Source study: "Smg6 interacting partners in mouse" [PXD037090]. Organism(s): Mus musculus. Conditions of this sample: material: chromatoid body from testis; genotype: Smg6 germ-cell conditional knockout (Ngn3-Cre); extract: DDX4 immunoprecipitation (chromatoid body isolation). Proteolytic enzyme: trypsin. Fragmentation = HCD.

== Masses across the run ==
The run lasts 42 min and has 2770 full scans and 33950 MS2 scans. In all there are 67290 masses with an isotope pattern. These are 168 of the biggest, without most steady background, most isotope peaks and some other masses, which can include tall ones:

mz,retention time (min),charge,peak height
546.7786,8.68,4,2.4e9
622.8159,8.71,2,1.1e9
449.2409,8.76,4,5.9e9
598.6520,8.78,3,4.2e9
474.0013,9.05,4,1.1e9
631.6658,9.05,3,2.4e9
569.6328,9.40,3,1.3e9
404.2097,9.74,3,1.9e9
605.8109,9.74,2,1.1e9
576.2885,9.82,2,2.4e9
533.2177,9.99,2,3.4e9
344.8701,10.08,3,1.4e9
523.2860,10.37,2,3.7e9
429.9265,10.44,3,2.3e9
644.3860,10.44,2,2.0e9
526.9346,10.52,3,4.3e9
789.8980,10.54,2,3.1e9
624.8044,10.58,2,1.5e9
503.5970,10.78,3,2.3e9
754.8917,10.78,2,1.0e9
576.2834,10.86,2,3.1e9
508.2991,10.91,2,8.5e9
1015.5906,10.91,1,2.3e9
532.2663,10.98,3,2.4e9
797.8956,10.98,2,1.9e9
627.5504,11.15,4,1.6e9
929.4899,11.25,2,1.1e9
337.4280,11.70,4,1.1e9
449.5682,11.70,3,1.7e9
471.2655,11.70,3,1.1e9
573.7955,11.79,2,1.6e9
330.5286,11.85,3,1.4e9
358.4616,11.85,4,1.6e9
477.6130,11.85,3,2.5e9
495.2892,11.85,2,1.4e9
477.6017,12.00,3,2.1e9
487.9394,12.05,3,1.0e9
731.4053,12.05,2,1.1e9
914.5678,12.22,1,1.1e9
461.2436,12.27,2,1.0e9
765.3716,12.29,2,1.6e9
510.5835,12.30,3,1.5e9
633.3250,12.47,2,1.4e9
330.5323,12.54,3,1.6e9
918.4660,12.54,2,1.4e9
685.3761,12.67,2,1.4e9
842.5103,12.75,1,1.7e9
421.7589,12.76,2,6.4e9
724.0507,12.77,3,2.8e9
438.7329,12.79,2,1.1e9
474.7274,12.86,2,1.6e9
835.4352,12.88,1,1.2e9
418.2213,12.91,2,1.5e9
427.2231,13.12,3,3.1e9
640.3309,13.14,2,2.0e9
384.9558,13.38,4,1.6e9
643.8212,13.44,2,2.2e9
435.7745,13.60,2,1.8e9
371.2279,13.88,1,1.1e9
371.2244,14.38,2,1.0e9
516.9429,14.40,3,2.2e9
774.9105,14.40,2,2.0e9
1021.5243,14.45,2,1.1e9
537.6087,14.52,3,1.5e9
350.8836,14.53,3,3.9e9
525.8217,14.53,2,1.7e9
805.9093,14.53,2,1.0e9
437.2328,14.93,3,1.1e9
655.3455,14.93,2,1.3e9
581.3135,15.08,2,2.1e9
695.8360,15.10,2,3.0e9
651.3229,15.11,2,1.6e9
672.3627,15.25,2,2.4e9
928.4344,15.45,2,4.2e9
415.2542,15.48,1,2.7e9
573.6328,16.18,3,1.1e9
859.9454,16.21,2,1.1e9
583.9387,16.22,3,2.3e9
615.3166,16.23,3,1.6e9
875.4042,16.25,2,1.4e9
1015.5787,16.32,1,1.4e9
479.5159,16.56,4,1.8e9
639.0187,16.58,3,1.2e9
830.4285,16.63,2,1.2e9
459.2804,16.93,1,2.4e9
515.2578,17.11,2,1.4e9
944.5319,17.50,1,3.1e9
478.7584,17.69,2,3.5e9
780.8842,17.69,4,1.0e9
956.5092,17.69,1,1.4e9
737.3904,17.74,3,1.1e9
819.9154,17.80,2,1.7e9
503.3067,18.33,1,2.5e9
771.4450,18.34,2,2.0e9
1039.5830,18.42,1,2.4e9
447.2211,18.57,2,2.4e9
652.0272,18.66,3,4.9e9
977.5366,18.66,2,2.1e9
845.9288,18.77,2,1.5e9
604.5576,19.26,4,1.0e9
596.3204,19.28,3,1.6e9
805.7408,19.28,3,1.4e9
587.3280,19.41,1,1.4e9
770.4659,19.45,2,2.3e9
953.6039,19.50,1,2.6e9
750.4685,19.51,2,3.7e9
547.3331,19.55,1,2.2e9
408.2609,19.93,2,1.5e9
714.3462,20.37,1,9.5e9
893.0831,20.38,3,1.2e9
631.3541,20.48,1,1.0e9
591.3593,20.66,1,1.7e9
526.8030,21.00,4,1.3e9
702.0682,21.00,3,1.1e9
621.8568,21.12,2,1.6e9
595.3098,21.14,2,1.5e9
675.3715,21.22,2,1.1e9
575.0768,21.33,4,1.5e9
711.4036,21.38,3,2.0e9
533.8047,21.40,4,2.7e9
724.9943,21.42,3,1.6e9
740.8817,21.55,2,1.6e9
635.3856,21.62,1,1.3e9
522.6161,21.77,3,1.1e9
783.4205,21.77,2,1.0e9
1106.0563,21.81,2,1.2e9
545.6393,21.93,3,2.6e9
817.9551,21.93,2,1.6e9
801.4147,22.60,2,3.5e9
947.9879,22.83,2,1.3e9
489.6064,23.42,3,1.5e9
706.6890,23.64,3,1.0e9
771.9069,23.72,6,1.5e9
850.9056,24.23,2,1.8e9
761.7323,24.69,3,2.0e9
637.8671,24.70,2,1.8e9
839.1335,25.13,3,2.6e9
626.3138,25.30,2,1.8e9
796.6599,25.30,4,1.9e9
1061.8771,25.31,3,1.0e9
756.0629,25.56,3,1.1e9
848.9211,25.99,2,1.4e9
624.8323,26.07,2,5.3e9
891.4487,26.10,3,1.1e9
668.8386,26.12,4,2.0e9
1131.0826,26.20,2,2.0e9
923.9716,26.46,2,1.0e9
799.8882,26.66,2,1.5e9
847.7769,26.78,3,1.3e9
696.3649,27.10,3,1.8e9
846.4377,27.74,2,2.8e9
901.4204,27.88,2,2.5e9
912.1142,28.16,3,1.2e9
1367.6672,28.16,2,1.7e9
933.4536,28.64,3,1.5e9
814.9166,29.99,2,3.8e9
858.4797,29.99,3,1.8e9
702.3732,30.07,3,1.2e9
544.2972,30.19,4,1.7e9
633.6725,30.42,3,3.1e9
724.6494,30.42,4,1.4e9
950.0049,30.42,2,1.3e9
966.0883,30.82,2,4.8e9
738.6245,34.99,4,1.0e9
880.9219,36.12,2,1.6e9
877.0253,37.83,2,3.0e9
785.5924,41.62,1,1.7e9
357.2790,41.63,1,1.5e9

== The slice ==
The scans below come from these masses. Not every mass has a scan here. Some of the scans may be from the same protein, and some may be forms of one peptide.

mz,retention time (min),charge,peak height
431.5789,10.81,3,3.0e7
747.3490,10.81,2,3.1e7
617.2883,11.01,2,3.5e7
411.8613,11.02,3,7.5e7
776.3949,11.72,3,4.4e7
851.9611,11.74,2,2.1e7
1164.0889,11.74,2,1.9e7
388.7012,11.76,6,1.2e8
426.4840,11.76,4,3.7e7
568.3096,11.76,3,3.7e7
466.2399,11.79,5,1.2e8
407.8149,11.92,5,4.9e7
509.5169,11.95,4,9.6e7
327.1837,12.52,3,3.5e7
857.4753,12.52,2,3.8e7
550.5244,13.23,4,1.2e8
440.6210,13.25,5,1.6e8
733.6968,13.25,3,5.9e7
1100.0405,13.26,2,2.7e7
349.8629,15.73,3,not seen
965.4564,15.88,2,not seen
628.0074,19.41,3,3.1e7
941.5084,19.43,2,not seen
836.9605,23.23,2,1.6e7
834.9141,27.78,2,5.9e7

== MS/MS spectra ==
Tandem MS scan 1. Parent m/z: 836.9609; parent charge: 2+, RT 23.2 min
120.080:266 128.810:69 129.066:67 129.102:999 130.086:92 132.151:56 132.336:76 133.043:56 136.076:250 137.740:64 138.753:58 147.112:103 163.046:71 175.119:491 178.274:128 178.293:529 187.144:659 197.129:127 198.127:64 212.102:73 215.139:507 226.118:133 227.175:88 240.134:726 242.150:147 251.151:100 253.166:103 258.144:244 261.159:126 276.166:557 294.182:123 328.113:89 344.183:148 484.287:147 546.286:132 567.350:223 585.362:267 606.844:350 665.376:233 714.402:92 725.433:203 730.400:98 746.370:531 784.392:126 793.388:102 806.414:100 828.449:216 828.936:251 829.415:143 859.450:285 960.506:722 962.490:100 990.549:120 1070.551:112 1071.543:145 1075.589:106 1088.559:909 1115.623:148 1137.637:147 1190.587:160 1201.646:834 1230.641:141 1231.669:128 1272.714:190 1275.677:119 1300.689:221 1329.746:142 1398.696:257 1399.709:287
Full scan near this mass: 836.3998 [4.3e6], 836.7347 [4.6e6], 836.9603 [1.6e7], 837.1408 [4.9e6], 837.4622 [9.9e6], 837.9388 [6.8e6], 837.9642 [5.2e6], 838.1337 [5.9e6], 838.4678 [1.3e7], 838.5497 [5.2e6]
Ion assignments:
ion	m/z
y1 +R	175.119
y4 +EIE	546.286
y6 +AE	746.370
y7 +I	859.450
y8 +T	960.506
y9 +Q	1088.559
y10 +L	1201.646
y11 +K	1329.746
y11^2	665.376
b2 +TL	215.139
b3 +E	344.183
b5 +KL	585.362
y9-H2O	1070.551
y9-NH3	1071.543
b2-H2O	197.129
b5-H2O	567.350
a2	187.144
precursor-NH3^2	828.449
internal EK-H2O	240.134
internal LQ	242.150
internal EK	258.144
Candidate: TLEKLQTIAEEIER 99%
Source protein: 17-beta-hydroxysteroid dehydrogenase type 3 (Hsd17b3, P70385)

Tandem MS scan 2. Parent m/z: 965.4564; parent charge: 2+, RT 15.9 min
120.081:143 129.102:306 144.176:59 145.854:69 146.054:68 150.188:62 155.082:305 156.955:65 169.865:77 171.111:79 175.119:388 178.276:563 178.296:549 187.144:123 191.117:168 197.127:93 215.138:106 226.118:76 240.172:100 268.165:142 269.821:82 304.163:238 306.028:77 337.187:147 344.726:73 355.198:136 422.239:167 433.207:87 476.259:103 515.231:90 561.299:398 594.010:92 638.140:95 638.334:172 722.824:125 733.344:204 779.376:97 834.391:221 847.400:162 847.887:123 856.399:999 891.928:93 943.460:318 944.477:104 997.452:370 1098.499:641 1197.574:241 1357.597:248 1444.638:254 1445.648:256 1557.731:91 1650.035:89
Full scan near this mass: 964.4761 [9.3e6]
Ion assignments:
ion	m/z
y1 +R	175.119
y2 +E	304.163
y3 +E	433.207
y4 +K	561.299
y7 +TGD	834.391
y8 +Y	997.452
y9 +T	1098.499
y11 +C(+57.02)V	1357.597
y12 +S	1444.638
y12^2	722.824
y13 +L	1557.731
y13^2	779.376
y15^2 +PG	856.399
y16^2 +A	891.928
b7	733.344
b11	1197.574
y15-H2O^2	847.400
y15-NH3^2	847.887
a2	191.117
internal PG	155.082
internal GL	171.111
internal APG	226.118
internal PGL	268.165
internal PGLS	355.198
internal PGLSC(+57.02)	515.231
imm F	120.081
y12 13C	1445.648
Candidate: FAPGLSC(+57.02)VTYTGDKEER 99%
Source protein: Chromodomain-helicase-DNA-binding protein 1-like (Chd1l, Q9CXF7)

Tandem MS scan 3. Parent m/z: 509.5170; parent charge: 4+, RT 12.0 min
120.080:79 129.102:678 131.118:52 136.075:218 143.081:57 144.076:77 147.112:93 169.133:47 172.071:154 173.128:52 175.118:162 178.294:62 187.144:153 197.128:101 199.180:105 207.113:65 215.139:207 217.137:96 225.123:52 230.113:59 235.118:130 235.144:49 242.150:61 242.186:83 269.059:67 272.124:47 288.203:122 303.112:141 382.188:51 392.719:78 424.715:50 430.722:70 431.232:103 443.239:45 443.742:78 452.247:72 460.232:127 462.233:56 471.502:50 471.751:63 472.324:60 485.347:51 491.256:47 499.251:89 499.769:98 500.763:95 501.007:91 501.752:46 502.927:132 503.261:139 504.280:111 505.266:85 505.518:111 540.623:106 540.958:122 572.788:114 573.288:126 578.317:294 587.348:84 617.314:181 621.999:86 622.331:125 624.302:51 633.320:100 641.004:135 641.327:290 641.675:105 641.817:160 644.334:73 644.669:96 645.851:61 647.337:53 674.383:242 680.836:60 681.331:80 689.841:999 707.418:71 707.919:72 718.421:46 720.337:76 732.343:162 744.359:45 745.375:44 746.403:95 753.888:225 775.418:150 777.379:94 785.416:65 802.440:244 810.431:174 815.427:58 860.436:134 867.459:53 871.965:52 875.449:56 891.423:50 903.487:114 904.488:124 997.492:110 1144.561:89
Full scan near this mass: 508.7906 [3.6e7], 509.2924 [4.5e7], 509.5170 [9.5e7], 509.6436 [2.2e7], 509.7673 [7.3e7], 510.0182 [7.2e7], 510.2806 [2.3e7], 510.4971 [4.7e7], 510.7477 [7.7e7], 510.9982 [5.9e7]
Ion assignments:
ion	m/z
y1 +R	175.118
y3 +QQ	431.232
y4 +W	617.314
y5 +D	732.343
y6 +K	860.436
y6^2	430.722
y7 +H	997.492
y7^2	499.251
y8 +F	1144.561
y8^2	572.788
y8^3	382.188
y10^2 +PH	689.841
y10^3	460.232
y11^2 +K	753.888
y11^3	502.927
y12^2 +L	810.431
y12^3	540.623
y13^3 +I	578.317
y14^3 +M	621.999
y15^3 +G	641.004
b2 +NG	172.071
b3 +M	303.112
y10-H2O^2	680.836
y10-NH3^2	681.331
y11-NH3^2	745.375
a2	144.076
internal PHFHK	647.337
imm F	120.080
y11^3 13C	503.261
y12^3 13C	540.958
y8^2 13C	573.288
y14^3 13C	622.331
Candidate: NGMILKPHFHKDWQQR 99%
Source protein: Large ribosomal subunit protein eL13 (Rpl13, P47963)

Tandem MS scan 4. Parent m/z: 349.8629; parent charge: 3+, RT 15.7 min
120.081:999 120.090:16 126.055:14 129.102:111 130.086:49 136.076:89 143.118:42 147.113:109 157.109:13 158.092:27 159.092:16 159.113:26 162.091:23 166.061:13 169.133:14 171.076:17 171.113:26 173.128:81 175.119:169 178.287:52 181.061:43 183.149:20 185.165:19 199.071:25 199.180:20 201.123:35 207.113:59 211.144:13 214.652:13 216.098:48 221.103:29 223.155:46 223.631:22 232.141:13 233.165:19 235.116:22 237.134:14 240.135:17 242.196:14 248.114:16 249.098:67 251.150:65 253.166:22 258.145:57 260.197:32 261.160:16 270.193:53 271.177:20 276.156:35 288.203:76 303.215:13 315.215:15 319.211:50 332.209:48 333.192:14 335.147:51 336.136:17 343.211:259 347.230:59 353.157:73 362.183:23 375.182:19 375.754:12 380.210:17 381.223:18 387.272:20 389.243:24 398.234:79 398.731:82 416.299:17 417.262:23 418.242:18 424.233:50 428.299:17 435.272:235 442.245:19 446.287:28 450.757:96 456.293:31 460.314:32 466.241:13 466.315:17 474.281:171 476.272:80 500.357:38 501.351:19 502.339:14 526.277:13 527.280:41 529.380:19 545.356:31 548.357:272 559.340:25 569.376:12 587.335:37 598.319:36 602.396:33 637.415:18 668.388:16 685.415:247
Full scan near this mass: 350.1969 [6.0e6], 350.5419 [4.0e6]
Ion assignments:
ion	m/z
y1 +R	175.119
y2 +L	288.203
y3 +F	435.272
y4 +L	548.357
y5 +H	685.415
y5^2	343.211
y7^2 +SQ	450.757
y1-H2O	157.109
y1-NH3	158.092
y2-H2O	270.193
y2-NH3	271.177
y3-H2O	417.262
y3-NH3	418.242
y5-NH3	668.388
y6-NH3^2	398.731
y7-NH3^2	442.245
a2	207.113
internal SQ	216.098
internal HL-CO	223.155
internal LF-CO	233.165
internal HL	251.150
internal LF	261.160
internal SQH-H2O	335.147
internal SQH	353.157
internal SQHL	466.241
internal QHLF	526.277
imm F	120.081
Candidate: FSQHLFLR 99%
Source protein: 17-beta-hydroxysteroid dehydrogenase type 3 (Hsd17b3, P70385)

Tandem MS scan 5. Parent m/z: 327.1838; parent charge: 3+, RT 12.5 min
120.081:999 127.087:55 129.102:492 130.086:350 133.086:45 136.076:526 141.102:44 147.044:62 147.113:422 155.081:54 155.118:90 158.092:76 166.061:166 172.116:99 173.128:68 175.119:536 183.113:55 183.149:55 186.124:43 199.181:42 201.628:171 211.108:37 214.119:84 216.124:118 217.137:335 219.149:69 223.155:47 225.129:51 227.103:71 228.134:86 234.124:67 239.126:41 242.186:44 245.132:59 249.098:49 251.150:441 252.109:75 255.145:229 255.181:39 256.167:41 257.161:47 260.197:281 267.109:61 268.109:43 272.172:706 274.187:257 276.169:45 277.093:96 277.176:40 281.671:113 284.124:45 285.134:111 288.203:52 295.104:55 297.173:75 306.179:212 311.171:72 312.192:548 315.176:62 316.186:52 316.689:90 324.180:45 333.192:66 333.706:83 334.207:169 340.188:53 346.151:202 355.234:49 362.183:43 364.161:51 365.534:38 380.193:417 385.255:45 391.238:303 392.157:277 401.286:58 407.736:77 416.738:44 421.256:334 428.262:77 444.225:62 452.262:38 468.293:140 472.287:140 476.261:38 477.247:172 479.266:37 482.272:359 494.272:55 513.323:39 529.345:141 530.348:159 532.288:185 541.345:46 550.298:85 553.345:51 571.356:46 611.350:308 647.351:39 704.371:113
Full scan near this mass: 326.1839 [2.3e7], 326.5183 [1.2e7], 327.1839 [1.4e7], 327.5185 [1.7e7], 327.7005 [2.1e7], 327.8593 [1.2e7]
Ion assignments:
ion	m/z
y1 +R	175.119
y2 +V	274.187
y3 +F	421.256
y4 +E	550.298
y5 +P	647.351
y5^2	324.180
y6 +G	704.371
y7^2 +K	416.738
b2 +FK	276.169
b3 +G	333.192
y1-NH3	158.092
y2-NH3	257.161
y4-H2O	532.288
y7-H2O^2	407.736
internal GPE	284.124
imm F	120.081
Candidate: FKGPEFVR 99%
Source protein: Serrate RNA effector molecule homolog (Srrt, Q99MR6)

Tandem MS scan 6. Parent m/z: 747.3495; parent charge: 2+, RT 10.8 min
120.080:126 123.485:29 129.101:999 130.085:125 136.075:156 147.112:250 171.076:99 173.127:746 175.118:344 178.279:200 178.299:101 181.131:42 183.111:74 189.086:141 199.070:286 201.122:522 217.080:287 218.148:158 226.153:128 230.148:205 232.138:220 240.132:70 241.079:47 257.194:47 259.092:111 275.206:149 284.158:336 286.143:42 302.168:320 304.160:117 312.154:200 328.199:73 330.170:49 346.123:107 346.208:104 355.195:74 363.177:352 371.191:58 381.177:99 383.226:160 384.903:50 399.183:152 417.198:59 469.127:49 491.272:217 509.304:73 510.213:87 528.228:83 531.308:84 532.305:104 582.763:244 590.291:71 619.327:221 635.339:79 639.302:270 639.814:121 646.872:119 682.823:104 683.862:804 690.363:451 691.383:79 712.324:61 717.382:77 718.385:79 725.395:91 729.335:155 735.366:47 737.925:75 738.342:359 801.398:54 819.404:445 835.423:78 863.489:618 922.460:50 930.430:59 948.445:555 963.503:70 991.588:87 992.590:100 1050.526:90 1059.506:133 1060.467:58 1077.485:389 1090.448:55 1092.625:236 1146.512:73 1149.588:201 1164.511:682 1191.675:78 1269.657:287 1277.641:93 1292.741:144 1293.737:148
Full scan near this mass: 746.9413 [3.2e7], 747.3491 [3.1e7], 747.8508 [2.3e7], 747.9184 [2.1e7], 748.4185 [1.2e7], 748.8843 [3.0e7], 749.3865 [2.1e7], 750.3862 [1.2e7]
Ion assignments:
ion	m/z
y1 +R	175.118
y2 +G	232.138
y3 +M	363.177
y4 +K	491.272
y5 +Q	619.327
y6 +A	690.363
y7 +E	819.404
y8 +E	948.445
y9 +E	1077.485
y10 +S	1164.511
y10^2	582.763
y11^2 +L	639.302
y12^2 +S	682.823
b2 +ES	217.080
b4 +LS	417.198
y7-H2O	801.398
y8-H2O	930.430
y9-NH3	1060.467
y10-H2O	1146.512
b2-H2O	199.070
b3-H2O	312.154
b4-H2O	399.183
b5-H2O	528.228
a2	189.086
a3	302.168
precursor-H2O^2	738.342
internal SL-CO	173.127
internal SL-H2O	183.111
internal SL	201.122
internal SEE	346.123
Candidate: ESLSEEEAQKMGR 99%
Source protein: Serrate RNA effector molecule homolog (Srrt, Q99MR6)

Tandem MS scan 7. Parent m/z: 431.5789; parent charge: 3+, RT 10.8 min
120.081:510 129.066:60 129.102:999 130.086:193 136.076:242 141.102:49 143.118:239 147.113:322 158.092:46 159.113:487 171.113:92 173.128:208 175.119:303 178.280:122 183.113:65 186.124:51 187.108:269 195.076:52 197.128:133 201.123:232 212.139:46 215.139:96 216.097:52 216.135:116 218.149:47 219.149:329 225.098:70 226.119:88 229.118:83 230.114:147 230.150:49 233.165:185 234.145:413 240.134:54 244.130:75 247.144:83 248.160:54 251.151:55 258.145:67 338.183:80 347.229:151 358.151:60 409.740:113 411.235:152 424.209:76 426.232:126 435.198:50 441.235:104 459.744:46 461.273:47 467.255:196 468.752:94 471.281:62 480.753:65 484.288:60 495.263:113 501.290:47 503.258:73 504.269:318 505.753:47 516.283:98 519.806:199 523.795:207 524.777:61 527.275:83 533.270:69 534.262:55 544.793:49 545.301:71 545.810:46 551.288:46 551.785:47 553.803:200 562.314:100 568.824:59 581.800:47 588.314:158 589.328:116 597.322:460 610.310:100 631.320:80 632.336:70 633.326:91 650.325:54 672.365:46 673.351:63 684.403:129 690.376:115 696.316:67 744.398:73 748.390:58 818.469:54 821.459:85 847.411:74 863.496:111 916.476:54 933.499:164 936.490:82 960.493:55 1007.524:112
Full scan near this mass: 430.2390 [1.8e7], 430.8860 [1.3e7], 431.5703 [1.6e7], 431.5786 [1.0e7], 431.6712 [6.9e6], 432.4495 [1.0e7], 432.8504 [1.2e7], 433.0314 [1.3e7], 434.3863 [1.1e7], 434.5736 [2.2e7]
Ion assignments:
ion	m/z
y1 +K	147.113
y2 +S	234.145
y3 +L	347.229
y4 +N	461.273
y5 +T	562.314
y6 +Q	690.376
y7 +K	818.469
y7^2	409.740
y8 +D	933.499
y8^2	467.255
y9^2 +I	523.795
y10^2 +F	597.322
b2 +VF	247.144
y1-H2O	129.102
y1-NH3	130.086
y2-H2O	216.135
y6-H2O	672.365
y6-NH3	673.351
y8-NH3	916.476
a2	219.149
imm F	120.081
Candidate: VFIDKQTNLSK 99%
Source protein: CUGBP Elav-like family member 1 (Celf1, P28659) (or a close relative)

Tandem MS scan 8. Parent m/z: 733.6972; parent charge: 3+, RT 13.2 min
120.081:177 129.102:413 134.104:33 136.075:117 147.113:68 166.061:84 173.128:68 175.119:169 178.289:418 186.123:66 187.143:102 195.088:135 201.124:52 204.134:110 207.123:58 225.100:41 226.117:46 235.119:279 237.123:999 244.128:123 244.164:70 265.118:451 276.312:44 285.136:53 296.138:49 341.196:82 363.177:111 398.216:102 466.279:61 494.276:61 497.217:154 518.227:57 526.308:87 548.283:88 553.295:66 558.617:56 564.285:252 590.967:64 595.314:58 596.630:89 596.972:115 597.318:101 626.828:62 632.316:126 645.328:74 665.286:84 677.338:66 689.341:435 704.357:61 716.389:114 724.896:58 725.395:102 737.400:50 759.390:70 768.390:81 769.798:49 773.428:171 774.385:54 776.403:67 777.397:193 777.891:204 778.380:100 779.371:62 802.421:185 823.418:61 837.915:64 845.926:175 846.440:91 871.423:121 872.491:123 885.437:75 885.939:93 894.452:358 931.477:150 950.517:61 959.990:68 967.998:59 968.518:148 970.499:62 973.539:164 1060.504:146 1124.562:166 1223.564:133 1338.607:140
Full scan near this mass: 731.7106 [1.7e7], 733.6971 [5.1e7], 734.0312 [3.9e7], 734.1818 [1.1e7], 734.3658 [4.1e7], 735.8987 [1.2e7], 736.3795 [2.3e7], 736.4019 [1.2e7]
Ion assignments:
ion	m/z
y1 +K	147.113
y2 +G	204.134
y3 +H	341.196
y4 +G	398.216
y5 +K	526.308
y10	968.518
y11^2 +H	553.295
y15^2	777.397
y16^2 +H	845.926
y17^2 +P	894.452
y18^2 +F	967.998
b2 +TY	265.118
y1-H2O	129.102
y2-H2O	186.123
y10-H2O	950.517
y15-H2O^2	768.390
y17-H2O^2	885.437
y17-NH3^2	885.939
a2	237.123
internal PHFD	497.217
imm F	120.081
imm Y	136.075
Candidate: TYFPHFDVSHGSAQVKGHGK 99%
Source protein: Alpha globin 1 (Hba-a1, Q91VB8)

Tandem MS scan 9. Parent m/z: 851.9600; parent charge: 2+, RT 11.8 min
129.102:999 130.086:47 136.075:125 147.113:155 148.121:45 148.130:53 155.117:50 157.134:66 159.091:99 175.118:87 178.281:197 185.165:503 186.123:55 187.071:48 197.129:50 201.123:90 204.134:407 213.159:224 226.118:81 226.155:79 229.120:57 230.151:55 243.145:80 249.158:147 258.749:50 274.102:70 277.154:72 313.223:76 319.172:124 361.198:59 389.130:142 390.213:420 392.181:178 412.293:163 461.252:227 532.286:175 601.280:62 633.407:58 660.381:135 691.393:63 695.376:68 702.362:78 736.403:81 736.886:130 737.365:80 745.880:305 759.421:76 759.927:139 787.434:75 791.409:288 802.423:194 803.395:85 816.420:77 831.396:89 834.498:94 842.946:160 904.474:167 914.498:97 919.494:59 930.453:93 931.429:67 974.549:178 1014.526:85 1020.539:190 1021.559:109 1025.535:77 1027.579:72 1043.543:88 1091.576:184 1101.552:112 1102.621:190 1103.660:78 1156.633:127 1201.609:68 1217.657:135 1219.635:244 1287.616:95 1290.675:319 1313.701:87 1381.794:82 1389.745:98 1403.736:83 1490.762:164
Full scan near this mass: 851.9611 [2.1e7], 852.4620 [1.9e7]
Ion assignments:
ion	m/z
y1 +K	147.113
y2 +G	204.134
y3 +W	390.213
y4 +A	461.252
y5 +A	532.286
y6 +K	660.381
y9 +SNI	974.549
y10 +K	1102.621
y11 +D	1217.657
y13 +GE	1403.736
y13^2	702.362
y14 +S	1490.762
y14^2	745.880
y15^2 +L	802.423
b2 +VL	213.159
b6	601.280
b8 +KS	816.420
b9 +N	930.453
b10 +I	1043.543
b13 +KAA	1313.701
y1-H2O	129.102
y1-NH3	130.086
y2-H2O	186.123
y14-H2O^2	736.886
y14-NH3^2	737.365
b10-H2O	1025.535
a2	185.165
precursor-H2O^2	842.946
internal GE	187.071
internal LS	201.123
internal SGE	274.102
internal IKA	313.223
internal SGED	389.130
imm W	159.091
Candidate: VLSGEDKSNIKAAWGK 99%
Source protein: Alpha globin 1 (Hba-a1, Q91VB8)

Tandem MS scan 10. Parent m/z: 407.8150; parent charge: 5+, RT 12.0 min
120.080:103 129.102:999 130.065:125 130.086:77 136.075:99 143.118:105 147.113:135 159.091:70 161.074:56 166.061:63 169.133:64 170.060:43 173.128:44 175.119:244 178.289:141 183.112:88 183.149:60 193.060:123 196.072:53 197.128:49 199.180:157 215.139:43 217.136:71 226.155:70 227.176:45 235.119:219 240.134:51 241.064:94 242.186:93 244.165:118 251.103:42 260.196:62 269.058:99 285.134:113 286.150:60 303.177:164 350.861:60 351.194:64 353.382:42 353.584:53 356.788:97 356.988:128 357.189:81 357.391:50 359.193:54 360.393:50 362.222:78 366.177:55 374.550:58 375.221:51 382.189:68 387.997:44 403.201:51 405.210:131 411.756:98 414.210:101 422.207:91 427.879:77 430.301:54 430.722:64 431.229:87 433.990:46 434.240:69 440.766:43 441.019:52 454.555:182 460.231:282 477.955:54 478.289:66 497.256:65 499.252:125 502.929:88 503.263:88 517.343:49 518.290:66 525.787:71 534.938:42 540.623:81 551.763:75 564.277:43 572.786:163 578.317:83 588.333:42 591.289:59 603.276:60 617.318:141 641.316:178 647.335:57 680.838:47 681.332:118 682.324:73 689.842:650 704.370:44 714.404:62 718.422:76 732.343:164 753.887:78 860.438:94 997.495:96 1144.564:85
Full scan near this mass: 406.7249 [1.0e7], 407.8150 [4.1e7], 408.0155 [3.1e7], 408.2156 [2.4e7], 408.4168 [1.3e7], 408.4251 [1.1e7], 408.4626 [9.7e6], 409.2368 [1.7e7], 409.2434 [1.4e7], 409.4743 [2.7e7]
The same neutral mass as scan 3, in a different charge state and at about the same time. The peaks in common include scan 3's y8^2, y8^3, y10^2, y10^3, y11^2, y11^3, y12^3 and y13^3.
Ion assignments:
ion	m/z
y1 +R	175.119
y2 +Q	303.177
y4 +WQ	617.318
y5 +D	732.343
y6 +K	860.438
y6^2	430.722
y7 +H	997.495
y7^2	499.252
y8 +F	1144.564
y8^2	572.786
y8^3	382.189
y9^2 +H	641.316
y9^3	427.879
y10^2 +P	689.842
y10^3	460.231
y11^2 +K	753.887
y11^3	502.929
y12^3 +L	540.623
y13^3 +I	578.317
y2-NH3	286.150
y3-NH3	414.210
y6-NH3^2	422.207
y8-NH3^2	564.277
y10-H2O^2	680.838
y10-NH3^2	681.332
imm F	120.080
imm W	159.091
y11^3 13C	503.263
Candidate: NGMILKPHFHKDWQQR 99%
Source protein: Large ribosomal subunit protein eL13 (Rpl13, P47963)
Apparently also in the isolation window: IHDPQLLTER/3 at m/z 407.89, with b3 366.177, y3 405.210, y4 518.290, b5 591.289, b6 704.370

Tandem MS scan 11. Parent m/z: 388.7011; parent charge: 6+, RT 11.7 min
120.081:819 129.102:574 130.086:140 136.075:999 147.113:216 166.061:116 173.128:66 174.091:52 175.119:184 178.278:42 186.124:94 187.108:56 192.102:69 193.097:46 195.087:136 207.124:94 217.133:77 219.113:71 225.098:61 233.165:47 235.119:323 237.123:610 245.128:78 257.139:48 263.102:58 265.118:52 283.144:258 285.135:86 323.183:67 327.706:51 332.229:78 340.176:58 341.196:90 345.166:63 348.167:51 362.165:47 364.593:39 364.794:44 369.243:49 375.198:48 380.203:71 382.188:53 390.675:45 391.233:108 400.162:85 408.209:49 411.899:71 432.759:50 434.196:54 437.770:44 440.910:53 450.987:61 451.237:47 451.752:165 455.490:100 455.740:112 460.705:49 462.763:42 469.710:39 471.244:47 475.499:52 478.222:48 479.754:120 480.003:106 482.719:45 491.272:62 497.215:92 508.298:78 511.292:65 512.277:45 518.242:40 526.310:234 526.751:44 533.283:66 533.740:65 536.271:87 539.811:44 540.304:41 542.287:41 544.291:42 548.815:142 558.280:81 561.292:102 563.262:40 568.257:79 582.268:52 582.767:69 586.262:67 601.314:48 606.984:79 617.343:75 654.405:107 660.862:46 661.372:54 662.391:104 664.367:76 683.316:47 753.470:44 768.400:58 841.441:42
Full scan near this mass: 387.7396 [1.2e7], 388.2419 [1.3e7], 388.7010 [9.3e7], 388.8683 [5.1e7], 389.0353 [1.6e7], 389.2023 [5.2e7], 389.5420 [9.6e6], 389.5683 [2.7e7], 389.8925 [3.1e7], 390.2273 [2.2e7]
Compared with scan 8, the neutral mass is about 128.09 Da heavier. Shared peaks include that scan's b2 and y1. Moved by the same mass, divided by the ion's charge: scan 8's y2 to 332.229 (y3 here), y4 to 526.310 (y5 here), y5 to 654.405 (y6 here), y11^2 to 617.343 (y12^2 here), y15^2 to 841.441 (y16^2 here).
Ion assignments:
ion	m/z
y1 +K	147.113
y3 +GK	332.229
y5 +GH	526.310
y6 +K	654.405
y6^2	327.706
y7 +V	753.470
y11^2	548.815
y12^2 +H	617.343
y12^3	411.899
y13^2 +S	660.862
y13^3	440.910
y15^3 +DV	512.277
y16^2 +F	841.441
y16^3	561.292
y17^3 +H	606.984
b2 +TY	265.118
y1-H2O	129.102
y1-NH3	130.086
y8-NH3^2	432.759
y11-H2O^2	539.811
y11-NH3^2	540.304
a2	237.123
internal KG	186.124
internal VS	187.108
internal HG	195.087
internal PH-CO	207.124
internal FP-CO	217.133
internal SH	225.098
internal PH	235.119
internal FP	245.128
internal HF-CO	257.139
internal FD	263.102
internal HF	285.135
internal KGH	323.183
internal KGHG	380.203
internal FPH	382.188
internal HFD	400.162
internal PHFD	497.215
internal PHFDVS	683.316
imm F	120.081
imm Y	136.075
Candidate: TYFPHFDVSHGSAQVKGHGKK 99%
Source protein: Alpha globin 1 (Hba-a1, Q91VB8)

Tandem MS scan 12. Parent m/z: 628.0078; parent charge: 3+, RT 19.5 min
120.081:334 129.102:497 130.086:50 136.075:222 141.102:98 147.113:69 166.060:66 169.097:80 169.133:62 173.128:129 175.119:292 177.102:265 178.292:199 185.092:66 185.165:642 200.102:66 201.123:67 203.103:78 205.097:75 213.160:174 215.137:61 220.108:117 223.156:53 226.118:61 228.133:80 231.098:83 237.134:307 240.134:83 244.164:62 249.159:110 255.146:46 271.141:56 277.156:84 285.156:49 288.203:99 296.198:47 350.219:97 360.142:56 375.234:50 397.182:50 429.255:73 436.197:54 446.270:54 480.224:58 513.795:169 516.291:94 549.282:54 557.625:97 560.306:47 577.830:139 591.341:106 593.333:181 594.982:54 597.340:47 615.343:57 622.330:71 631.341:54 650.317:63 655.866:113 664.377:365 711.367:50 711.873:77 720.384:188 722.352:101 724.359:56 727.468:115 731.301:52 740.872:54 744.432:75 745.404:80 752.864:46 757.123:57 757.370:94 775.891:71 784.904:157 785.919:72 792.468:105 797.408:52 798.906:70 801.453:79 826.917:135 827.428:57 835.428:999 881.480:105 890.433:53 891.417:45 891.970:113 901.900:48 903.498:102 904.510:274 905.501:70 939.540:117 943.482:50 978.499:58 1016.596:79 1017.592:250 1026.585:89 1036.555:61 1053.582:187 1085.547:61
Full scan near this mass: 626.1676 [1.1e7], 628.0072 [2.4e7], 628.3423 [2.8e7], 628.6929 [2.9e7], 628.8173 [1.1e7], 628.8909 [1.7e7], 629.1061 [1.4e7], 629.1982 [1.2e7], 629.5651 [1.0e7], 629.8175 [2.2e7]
Ion assignments:
ion	m/z
y1 +R	175.119
y2 +L	288.203
y3 +S	375.234
y4 +A	446.270
y5 +F	593.333
y6 +A	664.377
y7 +K	792.468
y8 +F	939.540
y9 +N	1053.582
y10^2 +K	591.341
y11^2 +E	655.866
y12^2 +E	720.384
y13^2 +E	784.904
y14^2 +T	835.428
y15^2 +I	891.970
y15^3	594.982
b2 +VI	213.160
y9-NH3	1036.555
y12-NH3^2	711.873
y13-H2O^2	775.891
y14-NH3^2	826.917
b3-H2O	296.198
a2	185.165
precursor-NH3^3	622.330
internal SL-CO	173.128
internal SL	201.123
internal TE-CO	203.103
internal IT	215.137
internal TE	231.098
internal TEE	360.142
imm F	120.081
Candidate: VITEEEKNFKAFASLR 99%
Source protein: Large ribosomal subunit protein eL13 (Rpl13, P47963)

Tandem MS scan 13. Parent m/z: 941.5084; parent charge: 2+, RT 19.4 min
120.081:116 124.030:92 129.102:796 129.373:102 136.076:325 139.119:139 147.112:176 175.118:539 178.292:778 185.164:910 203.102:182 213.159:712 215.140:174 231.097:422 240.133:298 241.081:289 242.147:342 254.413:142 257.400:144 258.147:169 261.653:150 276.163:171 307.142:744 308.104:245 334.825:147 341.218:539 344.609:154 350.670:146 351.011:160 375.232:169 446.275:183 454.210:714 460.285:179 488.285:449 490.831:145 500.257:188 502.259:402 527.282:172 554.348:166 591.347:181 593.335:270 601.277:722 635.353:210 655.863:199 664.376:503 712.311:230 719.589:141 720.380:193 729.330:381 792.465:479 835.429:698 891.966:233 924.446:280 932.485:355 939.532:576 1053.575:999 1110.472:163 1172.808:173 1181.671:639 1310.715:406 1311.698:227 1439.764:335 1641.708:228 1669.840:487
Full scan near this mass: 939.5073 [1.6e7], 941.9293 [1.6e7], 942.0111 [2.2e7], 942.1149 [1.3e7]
The same neutral mass as scan 12, at another charge and at about the same time. The peaks in common include scan 12's y7, y8, y9, y10^2, y11^2, y12^2, y14^2 and y15^2.
Ion assignments:
ion	m/z
y1 +R	175.118
y3 +SL	375.232
y4 +A	446.275
y5 +F	593.335
y6 +A	664.376
y7 +K	792.465
y8 +F	939.532
y9 +N	1053.575
y9^2	527.282
y10 +K	1181.671
y10^2	591.347
y11 +E	1310.715
y11^2	655.863
y12 +E	1439.764
y12^2	720.380
y14 +TE	1669.840
y14^2	835.429
y15^2 +I	891.966
b2 +VI	213.159
a2	185.164
precursor-H2O^2	932.485
internal TE-CO	203.102
internal IT	215.140
internal TE	231.097
imm F	120.081
Candidate: VITEEEKNFKAFASLR 99%
Source protein: Large ribosomal subunit protein eL13 (Rpl13, P47963)

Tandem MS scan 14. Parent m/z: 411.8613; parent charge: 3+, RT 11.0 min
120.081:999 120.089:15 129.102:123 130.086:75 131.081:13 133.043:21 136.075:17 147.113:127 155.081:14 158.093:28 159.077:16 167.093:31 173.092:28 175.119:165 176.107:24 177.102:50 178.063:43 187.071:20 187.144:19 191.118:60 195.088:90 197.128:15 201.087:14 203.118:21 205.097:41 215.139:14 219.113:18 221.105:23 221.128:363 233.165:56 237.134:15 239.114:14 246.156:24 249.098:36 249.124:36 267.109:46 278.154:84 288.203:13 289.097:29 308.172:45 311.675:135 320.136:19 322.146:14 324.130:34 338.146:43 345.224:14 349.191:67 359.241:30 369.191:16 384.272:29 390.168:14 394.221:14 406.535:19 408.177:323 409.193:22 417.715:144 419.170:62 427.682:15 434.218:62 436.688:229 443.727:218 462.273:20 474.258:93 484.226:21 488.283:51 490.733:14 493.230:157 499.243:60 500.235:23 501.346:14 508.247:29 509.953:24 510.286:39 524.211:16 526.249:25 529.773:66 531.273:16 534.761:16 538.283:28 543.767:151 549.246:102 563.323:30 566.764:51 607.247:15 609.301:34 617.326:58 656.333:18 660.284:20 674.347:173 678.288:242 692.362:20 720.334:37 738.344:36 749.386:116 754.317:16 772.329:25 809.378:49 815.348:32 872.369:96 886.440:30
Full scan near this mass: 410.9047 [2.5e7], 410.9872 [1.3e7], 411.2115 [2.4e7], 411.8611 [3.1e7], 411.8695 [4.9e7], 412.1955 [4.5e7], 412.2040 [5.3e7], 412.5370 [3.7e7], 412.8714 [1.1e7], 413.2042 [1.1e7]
Ion assignments:
ion	m/z
y1 +R	175.119
y3 +C(+57.02)V	434.218
y4 +D	549.246
y5 +E	678.288
y6 +H	815.348
y6^2	408.177
y7 +G	872.369
y7^2	436.688
y8^2 +L	493.230
y9^2 +F	566.764
b2 +TF	249.124
y1-NH3	158.093
y5-H2O	660.284
y7-H2O^2	427.682
y8-H2O^2	484.226
b5-H2O	538.283
a2	221.128
internal GH-CO	167.093
internal GH	195.088
internal HE-CO	239.114
internal HE-H2O	249.098
internal HE	267.109
internal LGH	308.172
internal GHE	324.130
imm F	120.081
imm C(cam)	133.043
Candidate: TFLGHEDC(+57.02)VR 99%
Source protein: Phospholipase A-2-activating protein (Plaa, P27612)
Apparently also in the isolation window: FAEHGETLAMK/3 at m/z 411.87, with y1 147.113, b2 219.113, y2 278.154, y3 349.191, y4 462.273, y5 563.323, y6 692.362, y7 749.386, b7 772.329, y8 886.440

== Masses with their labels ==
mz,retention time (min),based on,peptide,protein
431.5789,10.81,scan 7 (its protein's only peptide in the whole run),VFIDKQTNLSK,Celf1 (or a close relative) (rests on one peptide)
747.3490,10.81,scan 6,ESLSEEEAQKMGR,Srrt
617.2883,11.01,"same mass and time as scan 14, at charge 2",TFLGHEDC(+57.02)VR,Plaa
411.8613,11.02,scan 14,TFLGHEDC(+57.02)VR,Plaa
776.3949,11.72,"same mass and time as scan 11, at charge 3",TYFPHFDVSHGSAQVKGHGKK,Hba-a1
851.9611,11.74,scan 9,VLSGEDKSNIKAAWGK,Hba-a1
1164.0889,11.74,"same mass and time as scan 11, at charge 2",TYFPHFDVSHGSAQVKGHGKK,Hba-a1
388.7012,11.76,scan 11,TYFPHFDVSHGSAQVKGHGKK,Hba-a1
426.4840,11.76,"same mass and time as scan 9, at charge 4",VLSGEDKSNIKAAWGK,Hba-a1
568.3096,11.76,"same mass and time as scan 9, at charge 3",VLSGEDKSNIKAAWGK,Hba-a1
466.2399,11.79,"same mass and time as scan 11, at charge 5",TYFPHFDVSHGSAQVKGHGKK,Hba-a1
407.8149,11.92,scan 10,NGMILKPHFHKDWQQR,Rpl13
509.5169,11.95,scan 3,NGMILKPHFHKDWQQR,Rpl13
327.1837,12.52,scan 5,FKGPEFVR,Srrt
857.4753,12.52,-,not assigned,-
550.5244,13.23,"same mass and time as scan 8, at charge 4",TYFPHFDVSHGSAQVKGHGK,Hba-a1
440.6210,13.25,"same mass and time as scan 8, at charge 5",TYFPHFDVSHGSAQVKGHGK,Hba-a1
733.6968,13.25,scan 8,TYFPHFDVSHGSAQVKGHGK,Hba-a1
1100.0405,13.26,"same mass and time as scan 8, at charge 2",TYFPHFDVSHGSAQVKGHGK,Hba-a1
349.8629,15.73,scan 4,FSQHLFLR,Hsd17b3
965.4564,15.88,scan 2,FAPGLSC(+57.02)VTYTGDKEER,Chd1l
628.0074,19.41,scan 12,VITEEEKNFKAFASLR,Rpl13
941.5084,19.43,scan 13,VITEEEKNFKAFASLR,Rpl13
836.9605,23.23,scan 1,TLEKLQTIAEEIER,Hsd17b3
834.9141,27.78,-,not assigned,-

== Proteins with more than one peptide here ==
- Scans 1 and 4: 2 peptides of 17-beta-hydroxysteroid dehydrogenase type 3 (Hsd17b3, P70385). These scans cover residues 23-30 and 77-90 of its 305 residues.
- Scans 3, 10, 12 and 13: 2 peptides of Large ribosomal subunit protein eL13 (Rpl13, P47963). These scans cover residues 6-21 and 168-183 of its 211 residues.
- Scans 5 and 6: 2 peptides of Serrate RNA effector molecule homolog (Srrt, Q99MR6). These scans cover residues 677-689 and 721-728 of its 875 residues.
- Scans 8, 9 and 11: 3 peptides of Alpha globin 1 (Hba-a1, Q91VB8). These scans cover residues 2-17 and 42-62 of its 142 residues.